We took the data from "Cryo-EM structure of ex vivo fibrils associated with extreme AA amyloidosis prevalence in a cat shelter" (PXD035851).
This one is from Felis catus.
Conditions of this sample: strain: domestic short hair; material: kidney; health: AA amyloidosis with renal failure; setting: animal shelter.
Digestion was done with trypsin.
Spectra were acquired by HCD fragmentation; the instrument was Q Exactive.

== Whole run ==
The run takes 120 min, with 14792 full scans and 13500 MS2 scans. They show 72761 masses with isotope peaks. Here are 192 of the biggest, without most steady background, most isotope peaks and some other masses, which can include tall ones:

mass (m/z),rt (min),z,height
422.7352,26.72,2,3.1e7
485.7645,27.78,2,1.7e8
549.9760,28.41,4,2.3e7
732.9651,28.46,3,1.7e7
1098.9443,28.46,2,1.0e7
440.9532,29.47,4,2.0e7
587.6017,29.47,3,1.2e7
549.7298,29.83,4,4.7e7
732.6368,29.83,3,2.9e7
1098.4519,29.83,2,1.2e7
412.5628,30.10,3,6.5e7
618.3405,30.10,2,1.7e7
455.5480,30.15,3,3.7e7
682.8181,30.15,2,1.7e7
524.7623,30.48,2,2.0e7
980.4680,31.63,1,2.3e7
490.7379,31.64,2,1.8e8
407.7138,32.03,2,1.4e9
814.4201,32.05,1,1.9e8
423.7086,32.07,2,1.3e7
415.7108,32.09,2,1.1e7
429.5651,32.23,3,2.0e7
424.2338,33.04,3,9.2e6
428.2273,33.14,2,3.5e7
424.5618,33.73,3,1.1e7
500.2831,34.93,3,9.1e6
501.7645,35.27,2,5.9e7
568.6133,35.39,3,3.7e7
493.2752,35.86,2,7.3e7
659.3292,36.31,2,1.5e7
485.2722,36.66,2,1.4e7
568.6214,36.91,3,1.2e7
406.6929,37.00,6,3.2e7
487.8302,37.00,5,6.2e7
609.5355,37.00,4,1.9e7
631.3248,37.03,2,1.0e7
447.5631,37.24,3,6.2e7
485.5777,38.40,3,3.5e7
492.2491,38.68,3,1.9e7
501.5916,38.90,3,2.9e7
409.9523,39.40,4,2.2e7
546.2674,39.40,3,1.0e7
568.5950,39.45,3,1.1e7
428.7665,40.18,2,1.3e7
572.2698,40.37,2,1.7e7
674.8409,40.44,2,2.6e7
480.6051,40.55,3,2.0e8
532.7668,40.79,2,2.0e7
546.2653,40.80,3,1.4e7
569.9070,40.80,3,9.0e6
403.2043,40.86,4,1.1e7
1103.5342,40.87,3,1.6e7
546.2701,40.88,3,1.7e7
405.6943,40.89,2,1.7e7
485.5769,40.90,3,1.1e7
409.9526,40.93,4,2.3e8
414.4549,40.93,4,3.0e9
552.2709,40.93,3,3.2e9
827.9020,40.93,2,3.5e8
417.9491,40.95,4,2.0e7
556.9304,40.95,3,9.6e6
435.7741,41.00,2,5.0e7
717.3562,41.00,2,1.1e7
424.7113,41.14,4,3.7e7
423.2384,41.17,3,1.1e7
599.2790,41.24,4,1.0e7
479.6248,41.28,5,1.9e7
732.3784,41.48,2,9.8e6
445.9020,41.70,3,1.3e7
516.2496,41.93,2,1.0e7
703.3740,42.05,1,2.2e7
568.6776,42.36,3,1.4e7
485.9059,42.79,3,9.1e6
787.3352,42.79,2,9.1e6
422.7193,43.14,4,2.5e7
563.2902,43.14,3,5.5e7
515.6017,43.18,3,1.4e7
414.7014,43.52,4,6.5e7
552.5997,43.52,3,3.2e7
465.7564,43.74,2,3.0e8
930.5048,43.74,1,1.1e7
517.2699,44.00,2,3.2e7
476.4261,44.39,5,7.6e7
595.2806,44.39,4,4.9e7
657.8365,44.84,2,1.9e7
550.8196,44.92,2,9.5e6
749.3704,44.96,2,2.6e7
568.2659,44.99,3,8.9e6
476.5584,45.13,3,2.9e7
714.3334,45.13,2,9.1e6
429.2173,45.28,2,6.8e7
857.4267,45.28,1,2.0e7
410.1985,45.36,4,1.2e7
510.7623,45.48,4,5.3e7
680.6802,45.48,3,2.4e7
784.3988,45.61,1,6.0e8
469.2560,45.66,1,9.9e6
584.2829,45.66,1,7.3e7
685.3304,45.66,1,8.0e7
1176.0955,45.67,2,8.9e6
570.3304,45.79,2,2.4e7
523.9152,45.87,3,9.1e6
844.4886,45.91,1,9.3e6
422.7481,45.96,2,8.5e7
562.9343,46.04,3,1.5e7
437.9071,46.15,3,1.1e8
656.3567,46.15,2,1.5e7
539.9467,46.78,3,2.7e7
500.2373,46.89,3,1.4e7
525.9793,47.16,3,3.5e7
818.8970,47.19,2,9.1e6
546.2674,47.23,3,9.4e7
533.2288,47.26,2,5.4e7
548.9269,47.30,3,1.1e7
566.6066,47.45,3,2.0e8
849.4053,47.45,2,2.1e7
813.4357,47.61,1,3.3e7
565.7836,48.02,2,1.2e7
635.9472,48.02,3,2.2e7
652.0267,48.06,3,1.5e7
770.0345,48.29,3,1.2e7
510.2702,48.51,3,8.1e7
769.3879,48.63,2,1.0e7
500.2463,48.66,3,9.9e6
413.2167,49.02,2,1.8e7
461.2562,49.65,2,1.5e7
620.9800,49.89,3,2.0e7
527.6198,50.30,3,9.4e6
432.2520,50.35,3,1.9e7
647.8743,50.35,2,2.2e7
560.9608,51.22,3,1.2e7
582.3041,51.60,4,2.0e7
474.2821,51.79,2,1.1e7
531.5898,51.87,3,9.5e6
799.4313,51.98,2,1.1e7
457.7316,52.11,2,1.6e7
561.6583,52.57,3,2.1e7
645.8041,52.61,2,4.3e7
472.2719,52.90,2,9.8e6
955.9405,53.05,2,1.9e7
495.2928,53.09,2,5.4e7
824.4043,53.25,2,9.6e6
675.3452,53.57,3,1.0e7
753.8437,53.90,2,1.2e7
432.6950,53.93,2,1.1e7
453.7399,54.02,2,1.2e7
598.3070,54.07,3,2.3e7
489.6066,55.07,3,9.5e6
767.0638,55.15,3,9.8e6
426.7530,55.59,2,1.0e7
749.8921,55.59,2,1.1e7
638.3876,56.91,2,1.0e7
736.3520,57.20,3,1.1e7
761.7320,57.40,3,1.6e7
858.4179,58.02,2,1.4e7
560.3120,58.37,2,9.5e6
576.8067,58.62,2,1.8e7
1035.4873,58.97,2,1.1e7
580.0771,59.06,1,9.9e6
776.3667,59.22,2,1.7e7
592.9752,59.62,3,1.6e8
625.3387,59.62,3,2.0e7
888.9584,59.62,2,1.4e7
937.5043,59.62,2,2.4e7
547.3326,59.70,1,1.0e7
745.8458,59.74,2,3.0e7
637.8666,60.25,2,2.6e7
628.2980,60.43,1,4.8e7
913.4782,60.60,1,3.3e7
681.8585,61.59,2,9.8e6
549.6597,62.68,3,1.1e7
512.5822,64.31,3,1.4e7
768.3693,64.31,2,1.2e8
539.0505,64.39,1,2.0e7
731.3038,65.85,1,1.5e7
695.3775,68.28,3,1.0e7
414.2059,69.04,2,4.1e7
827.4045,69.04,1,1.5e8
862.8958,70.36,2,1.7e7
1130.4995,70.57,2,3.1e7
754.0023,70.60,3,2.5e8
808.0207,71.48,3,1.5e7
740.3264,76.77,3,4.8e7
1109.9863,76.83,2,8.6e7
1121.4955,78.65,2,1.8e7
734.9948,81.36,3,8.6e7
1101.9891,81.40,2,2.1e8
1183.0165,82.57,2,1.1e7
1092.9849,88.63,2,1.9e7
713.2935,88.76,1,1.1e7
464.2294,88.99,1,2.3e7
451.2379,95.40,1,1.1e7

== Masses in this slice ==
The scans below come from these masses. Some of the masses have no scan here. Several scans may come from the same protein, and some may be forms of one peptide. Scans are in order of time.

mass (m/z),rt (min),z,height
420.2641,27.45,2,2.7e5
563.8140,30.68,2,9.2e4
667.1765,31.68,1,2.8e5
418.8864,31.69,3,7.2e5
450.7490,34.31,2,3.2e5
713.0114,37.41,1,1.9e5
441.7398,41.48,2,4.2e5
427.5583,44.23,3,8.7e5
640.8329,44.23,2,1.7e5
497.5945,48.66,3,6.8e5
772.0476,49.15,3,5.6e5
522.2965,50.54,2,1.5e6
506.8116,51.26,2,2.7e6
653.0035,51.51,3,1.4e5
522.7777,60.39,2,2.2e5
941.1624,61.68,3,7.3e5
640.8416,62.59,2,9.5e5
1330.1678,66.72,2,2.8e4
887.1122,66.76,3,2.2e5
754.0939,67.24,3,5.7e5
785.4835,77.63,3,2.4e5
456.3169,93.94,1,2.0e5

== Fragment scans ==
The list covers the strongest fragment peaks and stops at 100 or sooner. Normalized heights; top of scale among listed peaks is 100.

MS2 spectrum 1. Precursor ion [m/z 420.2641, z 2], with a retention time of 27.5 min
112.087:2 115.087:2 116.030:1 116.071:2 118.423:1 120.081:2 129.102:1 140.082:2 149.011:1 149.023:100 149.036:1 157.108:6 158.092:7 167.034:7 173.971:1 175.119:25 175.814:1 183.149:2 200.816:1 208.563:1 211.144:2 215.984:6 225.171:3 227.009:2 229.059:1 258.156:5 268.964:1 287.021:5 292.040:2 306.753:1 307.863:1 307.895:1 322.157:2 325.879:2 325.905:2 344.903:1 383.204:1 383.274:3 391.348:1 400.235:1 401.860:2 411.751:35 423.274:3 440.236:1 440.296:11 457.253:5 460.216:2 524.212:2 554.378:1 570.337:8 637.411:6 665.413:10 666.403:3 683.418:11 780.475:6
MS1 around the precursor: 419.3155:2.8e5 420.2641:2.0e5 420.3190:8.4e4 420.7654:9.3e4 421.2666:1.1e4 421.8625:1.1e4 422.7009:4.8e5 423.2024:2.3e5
Likeliest peptide: RLLGPQR, confident
Source protein: Laminin subunit alpha 5 (LAMA5, A0ABI7WFL7)
Fragment assignments: 411.751 (prec-NH3++), 175.119 (y1+), 683.418 (y6+), 440.296 (b4+), 665.413 (b6+), 570.337 (y5+), 158.092 (y1-NH3+), 157.108 (y1-H2O+), 637.411 (a6+), 457.253 (y4+), 423.274 (b4-NH3+), 383.274 (b3+), 666.403 (y6-NH3+), 112.087 (immonium R-NH3), 383.204 (y3-NH3+), 400.235 (y3+)

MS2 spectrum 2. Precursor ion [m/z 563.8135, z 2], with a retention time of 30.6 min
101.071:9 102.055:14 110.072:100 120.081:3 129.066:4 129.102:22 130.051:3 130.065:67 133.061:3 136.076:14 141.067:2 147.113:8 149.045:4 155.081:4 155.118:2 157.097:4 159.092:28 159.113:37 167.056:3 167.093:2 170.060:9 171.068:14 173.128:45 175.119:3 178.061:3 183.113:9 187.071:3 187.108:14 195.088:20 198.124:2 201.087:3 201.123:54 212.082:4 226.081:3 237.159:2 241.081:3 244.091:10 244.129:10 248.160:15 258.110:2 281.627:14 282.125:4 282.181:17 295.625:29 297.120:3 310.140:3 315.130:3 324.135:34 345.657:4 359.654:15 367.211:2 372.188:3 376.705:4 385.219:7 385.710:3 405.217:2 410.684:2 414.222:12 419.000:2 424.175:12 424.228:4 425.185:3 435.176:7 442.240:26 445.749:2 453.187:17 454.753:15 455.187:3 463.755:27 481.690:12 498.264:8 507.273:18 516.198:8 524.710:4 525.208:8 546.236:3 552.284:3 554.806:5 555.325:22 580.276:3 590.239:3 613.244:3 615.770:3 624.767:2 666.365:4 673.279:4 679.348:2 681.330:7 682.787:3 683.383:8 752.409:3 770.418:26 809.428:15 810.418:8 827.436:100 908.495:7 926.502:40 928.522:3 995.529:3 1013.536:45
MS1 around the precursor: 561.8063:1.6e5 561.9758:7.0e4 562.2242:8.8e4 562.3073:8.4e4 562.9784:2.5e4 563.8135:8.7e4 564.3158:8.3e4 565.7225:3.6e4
Likeliest peptide: ISVGSQIGHTK, confident
Source protein: Laminin subunit alpha 5 (LAMA5, A0ABI7WFL7)
Fragment assignments: 827.436 (y8+), 110.072 (immonium H), 201.123 (b2+), 173.128 (a2+), 1013.536 (y10+), 926.502 (y9+), 159.113 (SV-CO internal), 463.755 (y9++), 770.418 (y7+), 442.240 (y4+), 555.325 (y5+), 129.102 (y1-H2O+), 195.088 (GH internal), 507.273 (y10++), 282.181 (b3-H2O+), 248.160 (y2+), 809.428 (y8-H2O+), 454.753 (y9-H2O++), 187.108 (SV internal), 414.222 (y8++), 244.129 (SVG internal), 183.113 (b2-H2O+), 101.071 (immonium Q), 498.264 (y10-H2O++), 683.383 (y6+), 147.113 (y1+), 385.219 (y3+), 908.495 (y9-H2O+), 554.806 (prec-H2O++), 376.705 (y7-H2O++), 424.228 (y4-H2O+), 157.097 (VG internal), 385.710 (y7++), 995.529 (y10-H2O+), 372.188 (VGSQ internal), 752.409 (y7-H2O+), 367.211 (y3-H2O+), 405.217 (y8-H2O++), 167.093 (GH-CO internal)

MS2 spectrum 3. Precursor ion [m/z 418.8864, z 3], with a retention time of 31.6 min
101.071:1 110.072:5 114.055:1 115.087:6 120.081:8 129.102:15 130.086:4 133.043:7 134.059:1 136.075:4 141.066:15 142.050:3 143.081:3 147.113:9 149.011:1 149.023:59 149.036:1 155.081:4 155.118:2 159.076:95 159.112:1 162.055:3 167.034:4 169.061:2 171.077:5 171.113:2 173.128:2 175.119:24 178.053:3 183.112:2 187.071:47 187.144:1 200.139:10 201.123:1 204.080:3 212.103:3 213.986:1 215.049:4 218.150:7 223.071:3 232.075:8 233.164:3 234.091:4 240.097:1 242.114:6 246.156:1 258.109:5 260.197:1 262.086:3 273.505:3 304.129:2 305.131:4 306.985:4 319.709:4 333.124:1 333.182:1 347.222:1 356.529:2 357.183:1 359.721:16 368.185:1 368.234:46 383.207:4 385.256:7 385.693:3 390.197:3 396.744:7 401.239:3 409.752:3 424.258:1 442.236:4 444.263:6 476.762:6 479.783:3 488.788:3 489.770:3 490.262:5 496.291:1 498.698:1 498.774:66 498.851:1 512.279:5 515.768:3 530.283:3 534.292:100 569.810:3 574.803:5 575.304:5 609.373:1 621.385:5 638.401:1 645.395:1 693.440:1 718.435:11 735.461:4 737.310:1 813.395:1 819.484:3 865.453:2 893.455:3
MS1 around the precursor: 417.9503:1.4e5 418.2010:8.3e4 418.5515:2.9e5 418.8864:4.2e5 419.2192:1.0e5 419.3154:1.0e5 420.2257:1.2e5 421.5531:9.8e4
Likeliest peptide: DAAC[Carbamidomethyl]TPPRPLR selected as M+1, confident
Source protein: Laminin subunit alpha 5 (LAMA5, A0ABI7WFL7)
Fragment assignments: 534.292 (y9++), 159.076 (a2+), 498.774 (y8++), 187.071 (b2+), 368.234 (y6++), 175.119 (y1+), 359.721 (y6-NH3++), 718.435 (y6-NH3+), 232.075 (AC[Carbamidomethyl] internal), 385.256 (y3+), 133.043 (immonium C(cam)), 115.087 (AA-CO internal), 621.385 (y5-NH3+), 258.109 (b3+), 490.262 (y8-NH3++), 234.091 (C[Carbamidomethyl]T-CO internal), 319.709 (y5++), 735.461 (y6+), 489.770 (y8-H2O++), 569.810 (y10++), 262.086 (C[Carbamidomethyl]T internal), 143.081 (AA internal), 409.752 (y7-H2O++), 204.080 (AC[Carbamidomethyl]-CO internal), 819.484 (y7-NH3+), 356.529 (y9+++), 169.061 (b2-H2O+), 333.124 (AC[Carbamidomethyl]T internal), 240.097 (b3-H2O+)

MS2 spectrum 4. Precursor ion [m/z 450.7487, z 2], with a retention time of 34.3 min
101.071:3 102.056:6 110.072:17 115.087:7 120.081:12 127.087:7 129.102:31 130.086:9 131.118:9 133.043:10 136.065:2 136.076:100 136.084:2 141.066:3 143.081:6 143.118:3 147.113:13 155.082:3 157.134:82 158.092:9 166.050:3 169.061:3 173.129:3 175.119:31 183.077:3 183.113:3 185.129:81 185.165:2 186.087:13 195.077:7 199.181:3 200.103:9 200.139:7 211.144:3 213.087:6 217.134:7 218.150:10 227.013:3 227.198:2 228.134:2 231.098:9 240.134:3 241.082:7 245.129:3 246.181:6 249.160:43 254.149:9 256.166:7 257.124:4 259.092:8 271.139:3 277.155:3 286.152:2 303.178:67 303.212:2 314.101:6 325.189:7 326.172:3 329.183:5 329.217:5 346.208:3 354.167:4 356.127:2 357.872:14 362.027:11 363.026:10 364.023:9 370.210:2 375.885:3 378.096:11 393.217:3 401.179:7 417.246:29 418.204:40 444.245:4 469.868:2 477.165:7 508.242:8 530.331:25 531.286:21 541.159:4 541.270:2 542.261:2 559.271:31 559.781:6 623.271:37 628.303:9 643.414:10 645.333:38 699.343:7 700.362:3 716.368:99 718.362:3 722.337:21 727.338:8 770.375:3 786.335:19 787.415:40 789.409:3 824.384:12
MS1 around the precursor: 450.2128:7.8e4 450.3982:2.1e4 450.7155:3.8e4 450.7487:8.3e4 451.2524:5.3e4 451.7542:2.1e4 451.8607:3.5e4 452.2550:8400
Likeliest peptide: LAANLDGAR, confident
Source protein: Laminin subunit alpha 5 (LAMA5, A0ABI7WFL7)
Fragment assignments: 716.368 (y7+), 157.134 (a2+), 185.129 (b2+), 303.178 (y3+), 418.204 (y4+), 645.333 (y6+), 175.119 (y1+), 531.286 (y5+), 186.087 (AN internal), 628.303 (y6-NH3+), 158.092 (y1-NH3+), 256.166 (b3+), 699.343 (y7-NH3+), 115.087 (AA-CO internal), 401.179 (y4-NH3+), 200.139 (NL-CO internal), 143.081 (AA internal), 257.124 (AAN internal), 770.375 (y8-NH3+), 286.152 (y3-NH3+), 370.210 (b4+), 228.134 (NL internal)

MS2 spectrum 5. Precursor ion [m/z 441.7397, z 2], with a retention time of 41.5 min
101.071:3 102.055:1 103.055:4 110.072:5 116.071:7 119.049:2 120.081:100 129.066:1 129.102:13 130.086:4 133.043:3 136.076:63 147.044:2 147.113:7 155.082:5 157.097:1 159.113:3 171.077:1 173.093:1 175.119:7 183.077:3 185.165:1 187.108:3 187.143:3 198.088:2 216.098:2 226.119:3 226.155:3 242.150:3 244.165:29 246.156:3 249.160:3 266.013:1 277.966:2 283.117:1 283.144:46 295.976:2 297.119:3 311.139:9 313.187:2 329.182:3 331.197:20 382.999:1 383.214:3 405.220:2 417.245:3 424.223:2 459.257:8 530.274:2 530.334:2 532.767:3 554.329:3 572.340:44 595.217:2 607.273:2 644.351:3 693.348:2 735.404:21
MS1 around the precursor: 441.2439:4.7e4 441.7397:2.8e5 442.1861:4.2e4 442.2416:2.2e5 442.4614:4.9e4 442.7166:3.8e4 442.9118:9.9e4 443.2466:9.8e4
Likeliest peptide: FYLQSPK, confident
Source protein: Laminin subunit alpha 5 (LAMA5, A0ABI7WFL7)
Fragment assignments: 120.081 (immonium F), 136.076 (immonium Y), 283.144 (a2+), 572.340 (y5+), 244.165 (y2+), 735.404 (y6+), 331.197 (y3+), 129.102 (y1-H2O+), 311.139 (b2+), 459.257 (y4+), 147.113 (y1+), 130.086 (y1-NH3+), 226.155 (y2-H2O+), 554.329 (y5-H2O+), 242.150 (LQ internal), 101.071 (immonium Q), 329.182 (LQS internal), 313.187 (y3-H2O+), 216.098 (QS internal), 424.223 (b3+), 198.088 (QS-H2O internal)

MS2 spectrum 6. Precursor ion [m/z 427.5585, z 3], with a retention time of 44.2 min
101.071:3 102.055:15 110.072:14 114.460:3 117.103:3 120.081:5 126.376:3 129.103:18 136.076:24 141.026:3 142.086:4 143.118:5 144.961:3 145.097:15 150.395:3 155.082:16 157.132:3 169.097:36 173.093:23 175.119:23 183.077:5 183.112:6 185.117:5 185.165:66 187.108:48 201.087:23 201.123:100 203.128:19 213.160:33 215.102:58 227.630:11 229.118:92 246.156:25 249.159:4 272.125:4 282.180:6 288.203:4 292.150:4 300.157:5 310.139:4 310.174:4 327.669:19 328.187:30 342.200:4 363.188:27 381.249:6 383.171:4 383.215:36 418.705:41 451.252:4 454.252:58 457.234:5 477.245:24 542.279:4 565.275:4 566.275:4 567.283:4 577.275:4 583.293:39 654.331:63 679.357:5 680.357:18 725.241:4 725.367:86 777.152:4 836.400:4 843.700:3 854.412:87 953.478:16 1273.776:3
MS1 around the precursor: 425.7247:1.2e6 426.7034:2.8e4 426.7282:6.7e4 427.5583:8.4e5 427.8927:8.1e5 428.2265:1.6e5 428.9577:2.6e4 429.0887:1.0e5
Likeliest peptide: VDLVEAAEAHAR, confident
Source protein: Laminin subunit alpha 5 (LAMA5, A0ABI7WFL7)
Fragment assignments: 201.123 (DL-CO internal), 229.118 (DL internal), 854.412 (y8+), 725.367 (y7+), 185.165 (LV-CO internal), 654.331 (y6+), 215.102 (b2+), 454.252 (y4+), 187.108 (a2+), 418.705 (y8-H2O++), 583.293 (y5+), 383.215 (y3+), 213.160 (LV internal), 328.187 (b3+), 363.188 (y7++), 246.156 (y2+), 477.245 (y9++), 201.087 (EA internal), 173.093 (EA-CO internal), 175.119 (y1+), 327.669 (y6++), 680.357 (b7-H2O+), 953.478 (y9+), 102.055 (immonium E), 110.072 (immonium H), 227.630 (y4++), 300.157 (VEA internal), 183.077 (EA-H2O internal), 836.400 (y8-H2O+), 272.125 (EAA internal), 342.200 (LVE internal), 310.174 (b3-H2O+), 292.150 (y5++)

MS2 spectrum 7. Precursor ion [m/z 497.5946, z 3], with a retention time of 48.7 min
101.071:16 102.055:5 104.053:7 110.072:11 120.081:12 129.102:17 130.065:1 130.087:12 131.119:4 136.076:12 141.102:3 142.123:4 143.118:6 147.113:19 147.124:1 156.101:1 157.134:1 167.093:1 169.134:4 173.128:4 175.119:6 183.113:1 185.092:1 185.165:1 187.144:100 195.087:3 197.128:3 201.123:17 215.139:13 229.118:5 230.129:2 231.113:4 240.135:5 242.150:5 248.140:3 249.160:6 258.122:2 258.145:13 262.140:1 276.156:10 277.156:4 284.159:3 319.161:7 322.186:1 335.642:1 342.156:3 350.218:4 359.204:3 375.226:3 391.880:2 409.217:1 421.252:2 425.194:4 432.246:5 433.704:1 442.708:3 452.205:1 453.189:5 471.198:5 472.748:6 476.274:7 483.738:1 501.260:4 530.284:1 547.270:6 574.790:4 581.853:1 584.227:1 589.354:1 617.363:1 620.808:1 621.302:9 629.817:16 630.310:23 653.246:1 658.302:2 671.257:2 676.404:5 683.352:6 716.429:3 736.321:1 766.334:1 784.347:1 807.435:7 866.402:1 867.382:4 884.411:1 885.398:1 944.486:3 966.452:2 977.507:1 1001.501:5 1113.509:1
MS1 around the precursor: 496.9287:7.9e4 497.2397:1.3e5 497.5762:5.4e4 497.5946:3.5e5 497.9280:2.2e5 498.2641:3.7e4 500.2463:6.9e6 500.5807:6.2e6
Likeliest peptide: TLQFGHMSITVEK, confident
Source protein: Laminin subunit alpha 5 (LAMA5, A0ABI7WFL7)
Fragment assignments: 187.144 (a2+), 630.310 (y11-NH3++), 147.113 (y1+), 129.102 (y1-H2O+), 201.123 (SI internal), 629.817 (y11-H2O++), 101.071 (immonium Q), 258.145 (y2-H2O+), 215.139 (b2+), 120.081 (immonium F), 130.087 (y1-NH3+), 110.072 (immonium H), 276.156 (y2+), 104.053 (immonium M), 807.435 (y7+), 476.274 (y4+), 472.748 (y8++), 102.055 (immonium E), 1001.501 (y9+), 242.150 (LQ internal), 229.118 (VE internal), 574.790 (y10++), 173.128 (SI-CO internal), 501.260 (y9++), 375.226 (y3+), 197.128 (b2-H2O+), 342.156 (FGH internal), 195.087 (GH internal), 442.708 (b8-H2O++), 944.486 (y8+), 230.129 (y4-NH3++), 885.398 (b8-NH3+), 167.093 (GH-CO internal), 183.113 (SI-H2O internal), 884.411 (b8-H2O+), 589.354 (y5+)

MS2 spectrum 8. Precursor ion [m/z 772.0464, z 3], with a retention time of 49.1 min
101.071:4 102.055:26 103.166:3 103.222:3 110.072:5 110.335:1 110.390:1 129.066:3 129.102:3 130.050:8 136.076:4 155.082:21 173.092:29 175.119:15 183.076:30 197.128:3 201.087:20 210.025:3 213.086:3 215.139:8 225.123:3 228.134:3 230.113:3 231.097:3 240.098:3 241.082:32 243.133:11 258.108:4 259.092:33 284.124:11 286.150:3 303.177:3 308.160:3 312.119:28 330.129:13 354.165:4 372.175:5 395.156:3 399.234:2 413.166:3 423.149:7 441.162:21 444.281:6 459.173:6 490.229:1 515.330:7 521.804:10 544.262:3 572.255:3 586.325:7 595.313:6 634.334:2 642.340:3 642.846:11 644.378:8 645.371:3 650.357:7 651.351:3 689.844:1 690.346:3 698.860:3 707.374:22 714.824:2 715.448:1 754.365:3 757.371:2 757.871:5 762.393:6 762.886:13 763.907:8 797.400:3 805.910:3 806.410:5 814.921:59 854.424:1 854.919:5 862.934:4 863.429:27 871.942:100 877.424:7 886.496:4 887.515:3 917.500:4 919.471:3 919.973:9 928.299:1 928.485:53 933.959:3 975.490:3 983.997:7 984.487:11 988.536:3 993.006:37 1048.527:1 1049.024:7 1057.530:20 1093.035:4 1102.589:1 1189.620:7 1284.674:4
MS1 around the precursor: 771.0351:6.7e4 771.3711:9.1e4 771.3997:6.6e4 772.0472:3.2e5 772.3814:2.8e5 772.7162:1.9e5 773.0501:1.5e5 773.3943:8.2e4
Likeliest peptide: EAEELNSQNQERLEEVLQR, confident
Source protein: Laminin subunit alpha 5 (LAMA5, A0ABI7WFL7)
Fragment assignments: 871.942 (y14++), 814.921 (y13++), 928.485 (y15++), 993.006 (y16++), 259.092 (EE internal), 241.082 (EE-H2O internal), 183.076 (b2-H2O+), 173.092 (a2+), 312.119 (b3-H2O+), 863.429 (y14-NH3++), 102.055 (a1+), 707.374 (y11++), 441.162 (b4-H2O+), 201.087 (b2+), 1057.530 (y17++), 175.119 (y1+), 762.886 (y12-NH3++), 330.129 (b3+), 243.133 (EL internal), 984.487 (y16-NH3++), 521.804 (y8++), 919.973 (y15-NH3++), 215.139 (EL-CO internal), 644.378 (y5+), 650.357 (y10++), 515.330 (y4+), 983.997 (y16-H2O++), 586.325 (y9++), 1049.024 (y17-NH3++), 762.393 (y12-H2O++), 459.173 (b4+), 372.175 (EEL internal), 806.410 (y13-NH3++), 354.165 (EEL-H2O internal), 862.934 (y14-H2O++), 258.108 (QE internal), 1093.035 (y18++), 101.071 (immonium Q), 886.496 (y7+), 225.123 (EL-H2O internal), 303.177 (y2+), 228.134 (LN internal), 231.097 (EE-CO internal), 698.860 (y11-NH3++), 572.255 (b5+), 286.150 (y2-NH3+), 919.471 (y15-H2O++), 544.262 (a5+), 805.910 (y13-H2O++), 230.113 (QE-CO internal), 240.098 (QE-H2O internal), 399.234 (y3-NH3+), 714.824 (b12++), 1048.527 (y17-H2O++)

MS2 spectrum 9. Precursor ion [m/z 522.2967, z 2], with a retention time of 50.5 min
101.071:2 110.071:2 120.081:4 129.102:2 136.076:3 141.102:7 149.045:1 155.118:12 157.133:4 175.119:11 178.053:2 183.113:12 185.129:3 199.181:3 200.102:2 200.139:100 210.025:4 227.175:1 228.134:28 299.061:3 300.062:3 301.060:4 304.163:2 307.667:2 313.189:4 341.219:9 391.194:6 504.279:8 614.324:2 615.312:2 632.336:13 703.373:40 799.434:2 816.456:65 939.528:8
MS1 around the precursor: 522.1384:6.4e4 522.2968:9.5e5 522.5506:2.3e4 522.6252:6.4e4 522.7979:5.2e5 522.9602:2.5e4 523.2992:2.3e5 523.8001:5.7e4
Likeliest peptide: NILAQLSER, confident
Source protein: Laminin subunit alpha 5 (LAMA5, A0ABI7WFL7)
Fragment assignments: 200.139 (a2+), 816.456 (y7+), 703.373 (y6+), 228.134 (b2+), 632.336 (y5+), 175.119 (y1+), 341.219 (b3+), 504.279 (y4+), 391.194 (y3+), 313.189 (LAQ internal), 157.133 (LA-CO internal), 185.129 (LA internal), 199.181 (IL-CO internal), 615.312 (y5-NH3+), 101.071 (immonium Q), 200.102 (AQ internal), 799.434 (y7-NH3+), 307.667 (y5-H2O++), 304.163 (y2+), 614.324 (y5-H2O+), 227.175 (IL internal)

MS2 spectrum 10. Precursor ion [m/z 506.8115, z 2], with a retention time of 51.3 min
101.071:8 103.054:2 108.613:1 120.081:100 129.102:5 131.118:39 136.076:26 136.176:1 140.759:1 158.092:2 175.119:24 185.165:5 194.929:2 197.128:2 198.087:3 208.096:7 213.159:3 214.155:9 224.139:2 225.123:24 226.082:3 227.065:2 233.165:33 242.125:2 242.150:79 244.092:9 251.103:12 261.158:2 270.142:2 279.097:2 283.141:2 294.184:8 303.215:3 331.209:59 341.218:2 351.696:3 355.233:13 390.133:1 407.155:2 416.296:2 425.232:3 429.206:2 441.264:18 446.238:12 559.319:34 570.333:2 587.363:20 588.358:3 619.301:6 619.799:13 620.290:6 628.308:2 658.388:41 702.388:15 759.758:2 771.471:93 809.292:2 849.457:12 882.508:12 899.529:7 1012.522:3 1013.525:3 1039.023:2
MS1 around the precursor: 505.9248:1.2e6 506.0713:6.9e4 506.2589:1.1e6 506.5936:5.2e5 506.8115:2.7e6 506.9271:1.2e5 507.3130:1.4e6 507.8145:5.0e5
Likeliest peptide: IQLVIDGVR, confident
Source protein: Laminin subunit alpha 5 (LAMA5, A0ABI7WFL7)
Fragment assignments: 771.471 (y7+), 242.150 (b2+), 331.209 (y3+), 658.388 (y6+), 559.319 (y5+), 225.123 (b2-NH3+), 175.119 (y1+), 441.264 (y8-H2O++), 355.233 (b3+), 882.508 (y8-NH3+), 446.238 (y4+), 214.155 (a2+), 101.071 (immonium Q), 899.529 (y8+), 185.165 (LV-CO internal), 213.159 (LV internal), 341.218 (QLV internal), 158.092 (y1-NH3+), 224.139 (b2-H2O+), 429.206 (y4-NH3+)
Another precursor seems to contribute: FLQDYFDGNLKR (3+), giving 261.158 (b2+), 303.215 (y2+), 416.296 (y3+), 587.363 (y5+), 702.388 (y6+), 849.457 (y7+), 1012.522 (y8+)

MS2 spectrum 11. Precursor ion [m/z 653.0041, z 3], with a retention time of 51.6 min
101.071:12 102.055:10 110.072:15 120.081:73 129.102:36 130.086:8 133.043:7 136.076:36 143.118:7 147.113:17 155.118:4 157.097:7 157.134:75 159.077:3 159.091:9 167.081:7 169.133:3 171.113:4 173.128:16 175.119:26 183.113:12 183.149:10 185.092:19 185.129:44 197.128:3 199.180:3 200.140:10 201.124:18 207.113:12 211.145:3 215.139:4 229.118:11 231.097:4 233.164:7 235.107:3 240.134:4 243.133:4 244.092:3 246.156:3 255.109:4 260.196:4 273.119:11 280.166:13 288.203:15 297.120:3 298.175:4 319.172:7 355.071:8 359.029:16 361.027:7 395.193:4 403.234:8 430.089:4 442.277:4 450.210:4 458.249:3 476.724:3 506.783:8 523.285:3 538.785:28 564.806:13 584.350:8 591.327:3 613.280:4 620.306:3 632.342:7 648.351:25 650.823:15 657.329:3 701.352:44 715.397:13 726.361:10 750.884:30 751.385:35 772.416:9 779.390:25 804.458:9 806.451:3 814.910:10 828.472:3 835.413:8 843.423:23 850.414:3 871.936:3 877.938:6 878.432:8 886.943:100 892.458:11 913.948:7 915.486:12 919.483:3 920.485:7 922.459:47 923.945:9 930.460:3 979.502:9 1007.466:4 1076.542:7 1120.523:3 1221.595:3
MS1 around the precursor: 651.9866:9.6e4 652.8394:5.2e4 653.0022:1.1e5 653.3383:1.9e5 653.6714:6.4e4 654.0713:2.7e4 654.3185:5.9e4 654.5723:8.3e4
Likeliest peptide: LASGQVTGDRFVLYMGSR, confident
Source protein: Laminin subunit alpha 5 (LAMA5, A0ABI7WFL7)
Fragment assignments: 886.943 (y16++), 157.134 (a2+), 120.081 (immonium F), 922.459 (y17++), 701.352 (y12++), 185.129 (b2+), 136.076 (immonium Y), 751.385 (y13++ M+1), 750.884 (y13++), 175.119 (y1+), 843.423 (y15++), 201.124 (VT internal), 173.128 (VT-CO internal), 650.823 (y11++), 564.806 (y9++), 183.113 (VT-H2O internal), 101.071 (immonium Q), 273.119 (SGQ internal), 814.910 (y14++), 726.361 (y6+), 878.432 (y16-NH3++), 913.948 (y17-NH3++), 319.172 (y3+), 877.938 (y16-H2O++), 613.280 (y5+), 450.210 (y4+), 255.109 (SGQ-H2O internal), 159.077 (AS internal)

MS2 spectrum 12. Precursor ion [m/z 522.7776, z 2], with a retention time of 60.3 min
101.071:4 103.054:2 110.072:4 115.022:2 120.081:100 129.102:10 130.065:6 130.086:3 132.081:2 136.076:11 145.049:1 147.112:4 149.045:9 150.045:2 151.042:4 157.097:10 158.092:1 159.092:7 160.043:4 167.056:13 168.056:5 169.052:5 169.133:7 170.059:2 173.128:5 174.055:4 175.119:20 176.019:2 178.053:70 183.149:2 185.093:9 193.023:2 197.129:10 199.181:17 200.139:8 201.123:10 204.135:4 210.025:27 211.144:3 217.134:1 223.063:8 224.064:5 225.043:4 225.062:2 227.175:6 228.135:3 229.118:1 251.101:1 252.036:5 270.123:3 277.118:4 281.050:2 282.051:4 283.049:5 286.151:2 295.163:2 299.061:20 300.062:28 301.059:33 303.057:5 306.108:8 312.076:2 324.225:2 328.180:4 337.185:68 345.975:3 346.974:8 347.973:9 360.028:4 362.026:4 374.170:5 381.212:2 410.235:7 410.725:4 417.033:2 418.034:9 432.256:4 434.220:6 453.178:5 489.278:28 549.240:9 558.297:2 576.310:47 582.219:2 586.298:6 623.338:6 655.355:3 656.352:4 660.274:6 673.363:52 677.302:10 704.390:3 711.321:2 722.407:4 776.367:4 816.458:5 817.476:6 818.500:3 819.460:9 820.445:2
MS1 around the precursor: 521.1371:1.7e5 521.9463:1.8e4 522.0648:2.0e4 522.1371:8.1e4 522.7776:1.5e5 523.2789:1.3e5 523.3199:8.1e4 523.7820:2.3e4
Likeliest peptide: [Gln->pyro-Glu]-QLFPSGGSIR, confident
Source protein: Laminin subunit alpha 5 (LAMA5, A0ABI7WFL7)
Fragment assignments: 120.081 (immonium F), 337.185 (y7++), 673.363 (y7+), 576.310 (y6+), 489.278 (y5+), 175.119 (y1+), 197.129 (a2+), 101.071 (immonium Q), 432.256 (y4+), 328.180 (y7-H2O++), 655.355 (y7-H2O+), 558.297 (y6-H2O+), 158.092 (y1-NH3+)

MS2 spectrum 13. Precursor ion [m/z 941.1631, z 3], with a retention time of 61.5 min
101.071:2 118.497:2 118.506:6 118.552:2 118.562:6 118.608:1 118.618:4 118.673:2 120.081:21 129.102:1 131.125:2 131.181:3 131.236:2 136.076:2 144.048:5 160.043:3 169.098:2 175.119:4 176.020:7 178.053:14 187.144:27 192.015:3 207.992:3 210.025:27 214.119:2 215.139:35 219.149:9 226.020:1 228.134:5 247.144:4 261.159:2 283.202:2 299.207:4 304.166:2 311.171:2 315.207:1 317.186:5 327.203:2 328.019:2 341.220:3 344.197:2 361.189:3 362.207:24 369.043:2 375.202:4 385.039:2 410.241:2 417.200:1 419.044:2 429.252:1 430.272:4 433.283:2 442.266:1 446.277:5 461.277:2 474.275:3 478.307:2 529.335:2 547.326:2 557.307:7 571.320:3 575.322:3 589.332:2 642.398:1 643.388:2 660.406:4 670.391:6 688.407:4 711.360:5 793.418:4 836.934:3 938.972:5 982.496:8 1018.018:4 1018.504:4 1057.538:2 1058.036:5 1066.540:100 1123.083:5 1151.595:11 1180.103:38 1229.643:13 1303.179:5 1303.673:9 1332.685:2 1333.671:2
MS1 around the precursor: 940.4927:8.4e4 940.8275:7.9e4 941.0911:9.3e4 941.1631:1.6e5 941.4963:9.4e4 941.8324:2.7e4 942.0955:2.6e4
Likeliest peptide: TLFVGGLPASGFSPRPPVAVSGFSGC[Carbamidomethyl]VR selected as M+2, probable
Source protein: Laminin subunit alpha 5 (LAMA5, A0ABI7WFL7)
Fragment assignments: 1066.540 (y21++), 1180.103 (y24++), 215.139 (b2+), 187.144 (a2+), 362.207 (b3+), 120.081 (immonium F), 1229.643 (y25++), 1151.595 (y23++), 1303.673 (y26++ M+1), 219.149 (FV-CO internal), 982.496 (y19++), 557.307 (b6-H2O+), 670.391 (b7-H2O+), 1303.179 (y26++), 938.972 (y18++), 1058.036 (y21-NH3++), 228.134 (GGL internal), 1123.083 (y22++), 247.144 (FV internal), 793.418 (y15++), 660.406 (a7+), 175.119 (y1+), 1018.018 (y20++), 688.407 (b7+), 836.934 (y16++), 361.189 (FVGG internal), 575.322 (b6+), 461.277 (b4+), 1332.685 (y13+), 547.326 (a6+), 214.119 (VGG internal), 433.283 (a4+), 261.159 (LF internal), 327.203 (VGGL internal), 304.166 (FVG internal), 1057.538 (y21-H2O++), 169.098 (PA internal), 344.197 (b3-H2O+)

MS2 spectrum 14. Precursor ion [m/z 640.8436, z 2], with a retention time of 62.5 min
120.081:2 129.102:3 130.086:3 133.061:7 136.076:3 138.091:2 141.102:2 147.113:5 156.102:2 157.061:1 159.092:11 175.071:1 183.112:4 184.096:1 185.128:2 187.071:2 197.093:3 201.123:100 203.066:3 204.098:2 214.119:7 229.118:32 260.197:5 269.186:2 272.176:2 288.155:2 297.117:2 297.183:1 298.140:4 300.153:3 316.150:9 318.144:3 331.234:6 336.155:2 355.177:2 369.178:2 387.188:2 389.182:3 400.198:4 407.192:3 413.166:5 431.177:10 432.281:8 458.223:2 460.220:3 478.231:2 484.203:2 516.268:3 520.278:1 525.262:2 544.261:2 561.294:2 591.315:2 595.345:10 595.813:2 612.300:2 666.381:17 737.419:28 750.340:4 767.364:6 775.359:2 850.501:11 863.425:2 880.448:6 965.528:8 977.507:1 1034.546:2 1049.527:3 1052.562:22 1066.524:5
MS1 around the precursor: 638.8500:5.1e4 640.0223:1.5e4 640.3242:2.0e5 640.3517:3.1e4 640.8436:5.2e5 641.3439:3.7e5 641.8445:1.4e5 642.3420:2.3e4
Likeliest peptide: DLSDLAAYTALK, confident
Source protein: Laminin subunit alpha 5 (LAMA5, A0ABI7WFL7)
Fragment assignments: 201.123 (a2+), 229.118 (b2+), 737.419 (y7+), 1052.562 (y10+), 666.381 (y6+), 850.501 (y8+), 431.177 (b4+), 595.345 (y5+), 316.150 (b3+), 432.281 (y4+), 965.528 (y9+), 331.234 (y3+), 147.113 (y1+), 413.166 (b4-H2O+), 260.197 (y2+), 298.140 (b3-H2O+), 203.066 (SD internal), 129.102 (y1-H2O+), 407.192 (AAYT internal), 300.153 (DLA internal), 516.268 (a5+), 136.076 (immonium Y), 318.144 (AYT-H2O internal), 130.086 (y1-NH3+), 1034.546 (y10-H2O+), 544.261 (b5+), 336.155 (AYT internal), 387.188 (SDLA internal), 288.155 (a3+), 185.128 (LA internal), 175.071 (SD-CO internal)

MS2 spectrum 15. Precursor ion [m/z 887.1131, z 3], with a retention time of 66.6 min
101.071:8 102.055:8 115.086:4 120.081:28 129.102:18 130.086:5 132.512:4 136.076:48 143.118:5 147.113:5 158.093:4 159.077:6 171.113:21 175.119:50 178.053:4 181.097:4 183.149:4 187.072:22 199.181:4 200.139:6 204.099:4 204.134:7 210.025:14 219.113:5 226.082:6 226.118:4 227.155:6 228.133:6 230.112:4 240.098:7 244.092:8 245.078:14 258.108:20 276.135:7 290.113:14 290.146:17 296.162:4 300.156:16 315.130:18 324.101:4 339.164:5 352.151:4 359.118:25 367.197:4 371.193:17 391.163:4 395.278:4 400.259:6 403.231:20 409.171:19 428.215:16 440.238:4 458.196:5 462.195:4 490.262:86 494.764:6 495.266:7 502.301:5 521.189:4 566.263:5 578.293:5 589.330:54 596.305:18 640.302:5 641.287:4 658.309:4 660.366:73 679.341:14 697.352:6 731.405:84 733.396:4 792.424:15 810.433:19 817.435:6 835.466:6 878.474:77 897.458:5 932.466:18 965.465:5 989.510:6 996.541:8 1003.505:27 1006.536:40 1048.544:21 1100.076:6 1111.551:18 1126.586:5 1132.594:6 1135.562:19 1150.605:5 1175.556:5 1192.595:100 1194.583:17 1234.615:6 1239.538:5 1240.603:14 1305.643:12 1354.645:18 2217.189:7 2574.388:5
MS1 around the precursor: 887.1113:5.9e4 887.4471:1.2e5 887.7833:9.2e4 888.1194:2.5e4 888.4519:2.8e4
Likeliest peptide: LGEAGPATLSVDENIGEQFAAVSIDR, confident
Source protein: Laminin subunit alpha 5 (LAMA5, A0ABI7WFL7)
Fragment assignments: 1192.595 (y11+), 490.262 (y4+), 731.405 (y7+), 878.474 (y8+), 660.366 (y6+), 589.330 (y5+), 175.119 (y1+), 1006.536 (y9+), 120.081 (immonium F), 359.118 (DEN internal), 187.072 (GE internal), 171.113 (b2+), 258.108 (EQ internal), 403.231 (y3+), 1135.562 (y10+), 810.433 (b9+), 1354.645 (b14+), 315.130 (GEQ internal), 1111.551 (b12+), 596.305 (b7+), 290.146 (y2+), 371.193 (b4+), 300.156 (b3+), 428.215 (b5+), 792.424 (b9-H2O+), 1240.603 (b13+), 679.341 (b8-H2O+), 245.078 (DE internal), 996.541 (b11+), 244.092 (EN internal), 102.055 (immonium E), 101.071 (immonium Q), 276.135 (QF internal), 240.098 (EQ-H2O internal), 495.266 (y9-H2O++ M+1), 228.133 (NI internal), 226.082 (EN-H2O internal), 697.352 (b8+), 989.510 (y9-NH3+), 200.139 (NI-CO internal), 494.764 (y9-H2O++), 159.077 (GE-CO internal), 897.458 (b10+), 219.113 (FA internal), 1175.556 (y11-NH3+), 143.118 (a2+), 578.293 (b7-H2O+), 462.195 (GEQF internal), 158.093 (y1-NH3+), 230.112 (EQ-CO internal), 226.118 (AGP internal)

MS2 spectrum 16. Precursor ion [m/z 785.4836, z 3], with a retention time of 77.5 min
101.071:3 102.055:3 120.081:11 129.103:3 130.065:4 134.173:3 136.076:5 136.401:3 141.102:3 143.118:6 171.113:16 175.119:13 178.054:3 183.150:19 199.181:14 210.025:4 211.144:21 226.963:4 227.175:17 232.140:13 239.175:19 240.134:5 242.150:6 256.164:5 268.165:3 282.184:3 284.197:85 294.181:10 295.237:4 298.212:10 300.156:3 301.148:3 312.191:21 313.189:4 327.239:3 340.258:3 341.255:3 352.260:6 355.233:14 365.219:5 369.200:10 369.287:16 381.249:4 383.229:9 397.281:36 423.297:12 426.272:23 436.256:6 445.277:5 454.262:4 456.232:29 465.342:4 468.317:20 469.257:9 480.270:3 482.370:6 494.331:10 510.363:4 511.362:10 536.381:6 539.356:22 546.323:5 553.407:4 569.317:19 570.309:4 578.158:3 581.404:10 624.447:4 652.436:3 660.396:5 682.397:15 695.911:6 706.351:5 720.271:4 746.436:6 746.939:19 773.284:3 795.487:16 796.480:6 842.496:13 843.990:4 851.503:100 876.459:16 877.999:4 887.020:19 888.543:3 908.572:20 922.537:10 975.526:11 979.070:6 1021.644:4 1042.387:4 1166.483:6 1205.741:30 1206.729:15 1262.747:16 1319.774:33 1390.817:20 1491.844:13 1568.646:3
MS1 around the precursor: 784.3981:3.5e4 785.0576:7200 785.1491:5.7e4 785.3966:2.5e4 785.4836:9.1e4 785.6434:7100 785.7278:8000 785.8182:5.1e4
Likeliest peptide: GLLLLAAPLTAGGPSLLLLLSHGR selected as M+1, confident
Source protein: Laminin subunit alpha 5 (LAMA5, A0ABI7WFL7)
Fragment assignments: 851.503 (y17++), 284.197 (b3+), 397.281 (b4+), 1319.774 (y13+), 1205.741 (y11+), 456.232 (y4+), 211.144 (PL internal), 312.191 (PLT internal), 1390.817 (y14+), 908.572 (y8+), 746.939 (y15++ M+1), 887.020 (y18++), 183.150 (PL-CO internal), 569.317 (y5+), 227.175 (LL internal), 369.287 (a4+), 795.487 (y7+), 171.113 (b2+), 1262.747 (y12+), 682.397 (y6+), 199.181 (LL-CO internal), 175.119 (y1+), 1491.844 (y15+), 842.496 (y17-H2O++), 232.140 (y2+), 581.404 (b6+), 369.200 (y3+), 294.181 (PLT-H2O internal), 922.537 (y19++), 298.212 (LLA internal), 511.362 (b5+ M+1), 383.229 (APLT internal), 979.070 (y20++), 746.436 (y15++), 695.911 (y14++), 482.370 (a5+), 143.118 (a2+), 546.323 (y10-NH3++), 256.164 (LAA internal), 660.396 (y13++), 240.134 (AAP internal), 510.363 (b5+), 1021.644 (y9+), 624.447 (a7+), 553.407 (a6+), 340.258 (LLL internal), 652.436 (b7+)

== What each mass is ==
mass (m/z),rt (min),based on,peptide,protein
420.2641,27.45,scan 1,RLLGPQR,LAMA5
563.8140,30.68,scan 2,ISVGSQIGHTK,LAMA5
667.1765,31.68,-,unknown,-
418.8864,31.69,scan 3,DAAC[Carbamidomethyl]TPPRPLR selected as M+1,LAMA5
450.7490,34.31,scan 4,LAANLDGAR,LAMA5
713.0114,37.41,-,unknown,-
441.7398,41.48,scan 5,FYLQSPK,LAMA5
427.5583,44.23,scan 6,VDLVEAAEAHAR,LAMA5
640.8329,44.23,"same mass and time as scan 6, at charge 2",VDLVEAAEAHAR,LAMA5
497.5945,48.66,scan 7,TLQFGHMSITVEK,LAMA5
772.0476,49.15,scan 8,EAEELNSQNQERLEEVLQR,LAMA5
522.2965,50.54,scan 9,NILAQLSER,LAMA5
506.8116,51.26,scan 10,IQLVIDGVR,LAMA5
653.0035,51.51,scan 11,LASGQVTGDRFVLYMGSR,LAMA5
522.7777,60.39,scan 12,[Gln->pyro-Glu]-QLFPSGGSIR,LAMA5
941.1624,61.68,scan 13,TLFVGGLPASGFSPRPPVAVSGFSGC[Carbamidomethyl]VR selected as M+2,LAMA5
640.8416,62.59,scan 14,DLSDLAAYTALK,LAMA5
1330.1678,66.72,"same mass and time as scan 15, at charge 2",LGEAGPATLSVDENIGEQFAAVSIDR,LAMA5
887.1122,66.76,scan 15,LGEAGPATLSVDENIGEQFAAVSIDR,LAMA5
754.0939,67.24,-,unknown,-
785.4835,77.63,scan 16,GLLLLAAPLTAGGPSLLLLLSHGR selected as M+1,LAMA5
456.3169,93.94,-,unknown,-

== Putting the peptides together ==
- Scans 1, 2, 3, 4, 5, 6, 7, 8, 9, 10, 11, 12, 13, 14, 15 and 16: 16 peptides of Laminin subunit alpha 5 (LAMA5, A0ABI7WFL7). These scans cover residues 2393-2411, 2431-2439, 2453-2461, 2478-2489, 2748-2784, 2806-2844, 2950-2960, 3079-3088, 3269-3275, 3326-3336, 3378-3401, 3438-3446 and 3467-3494 of its 3698 residues.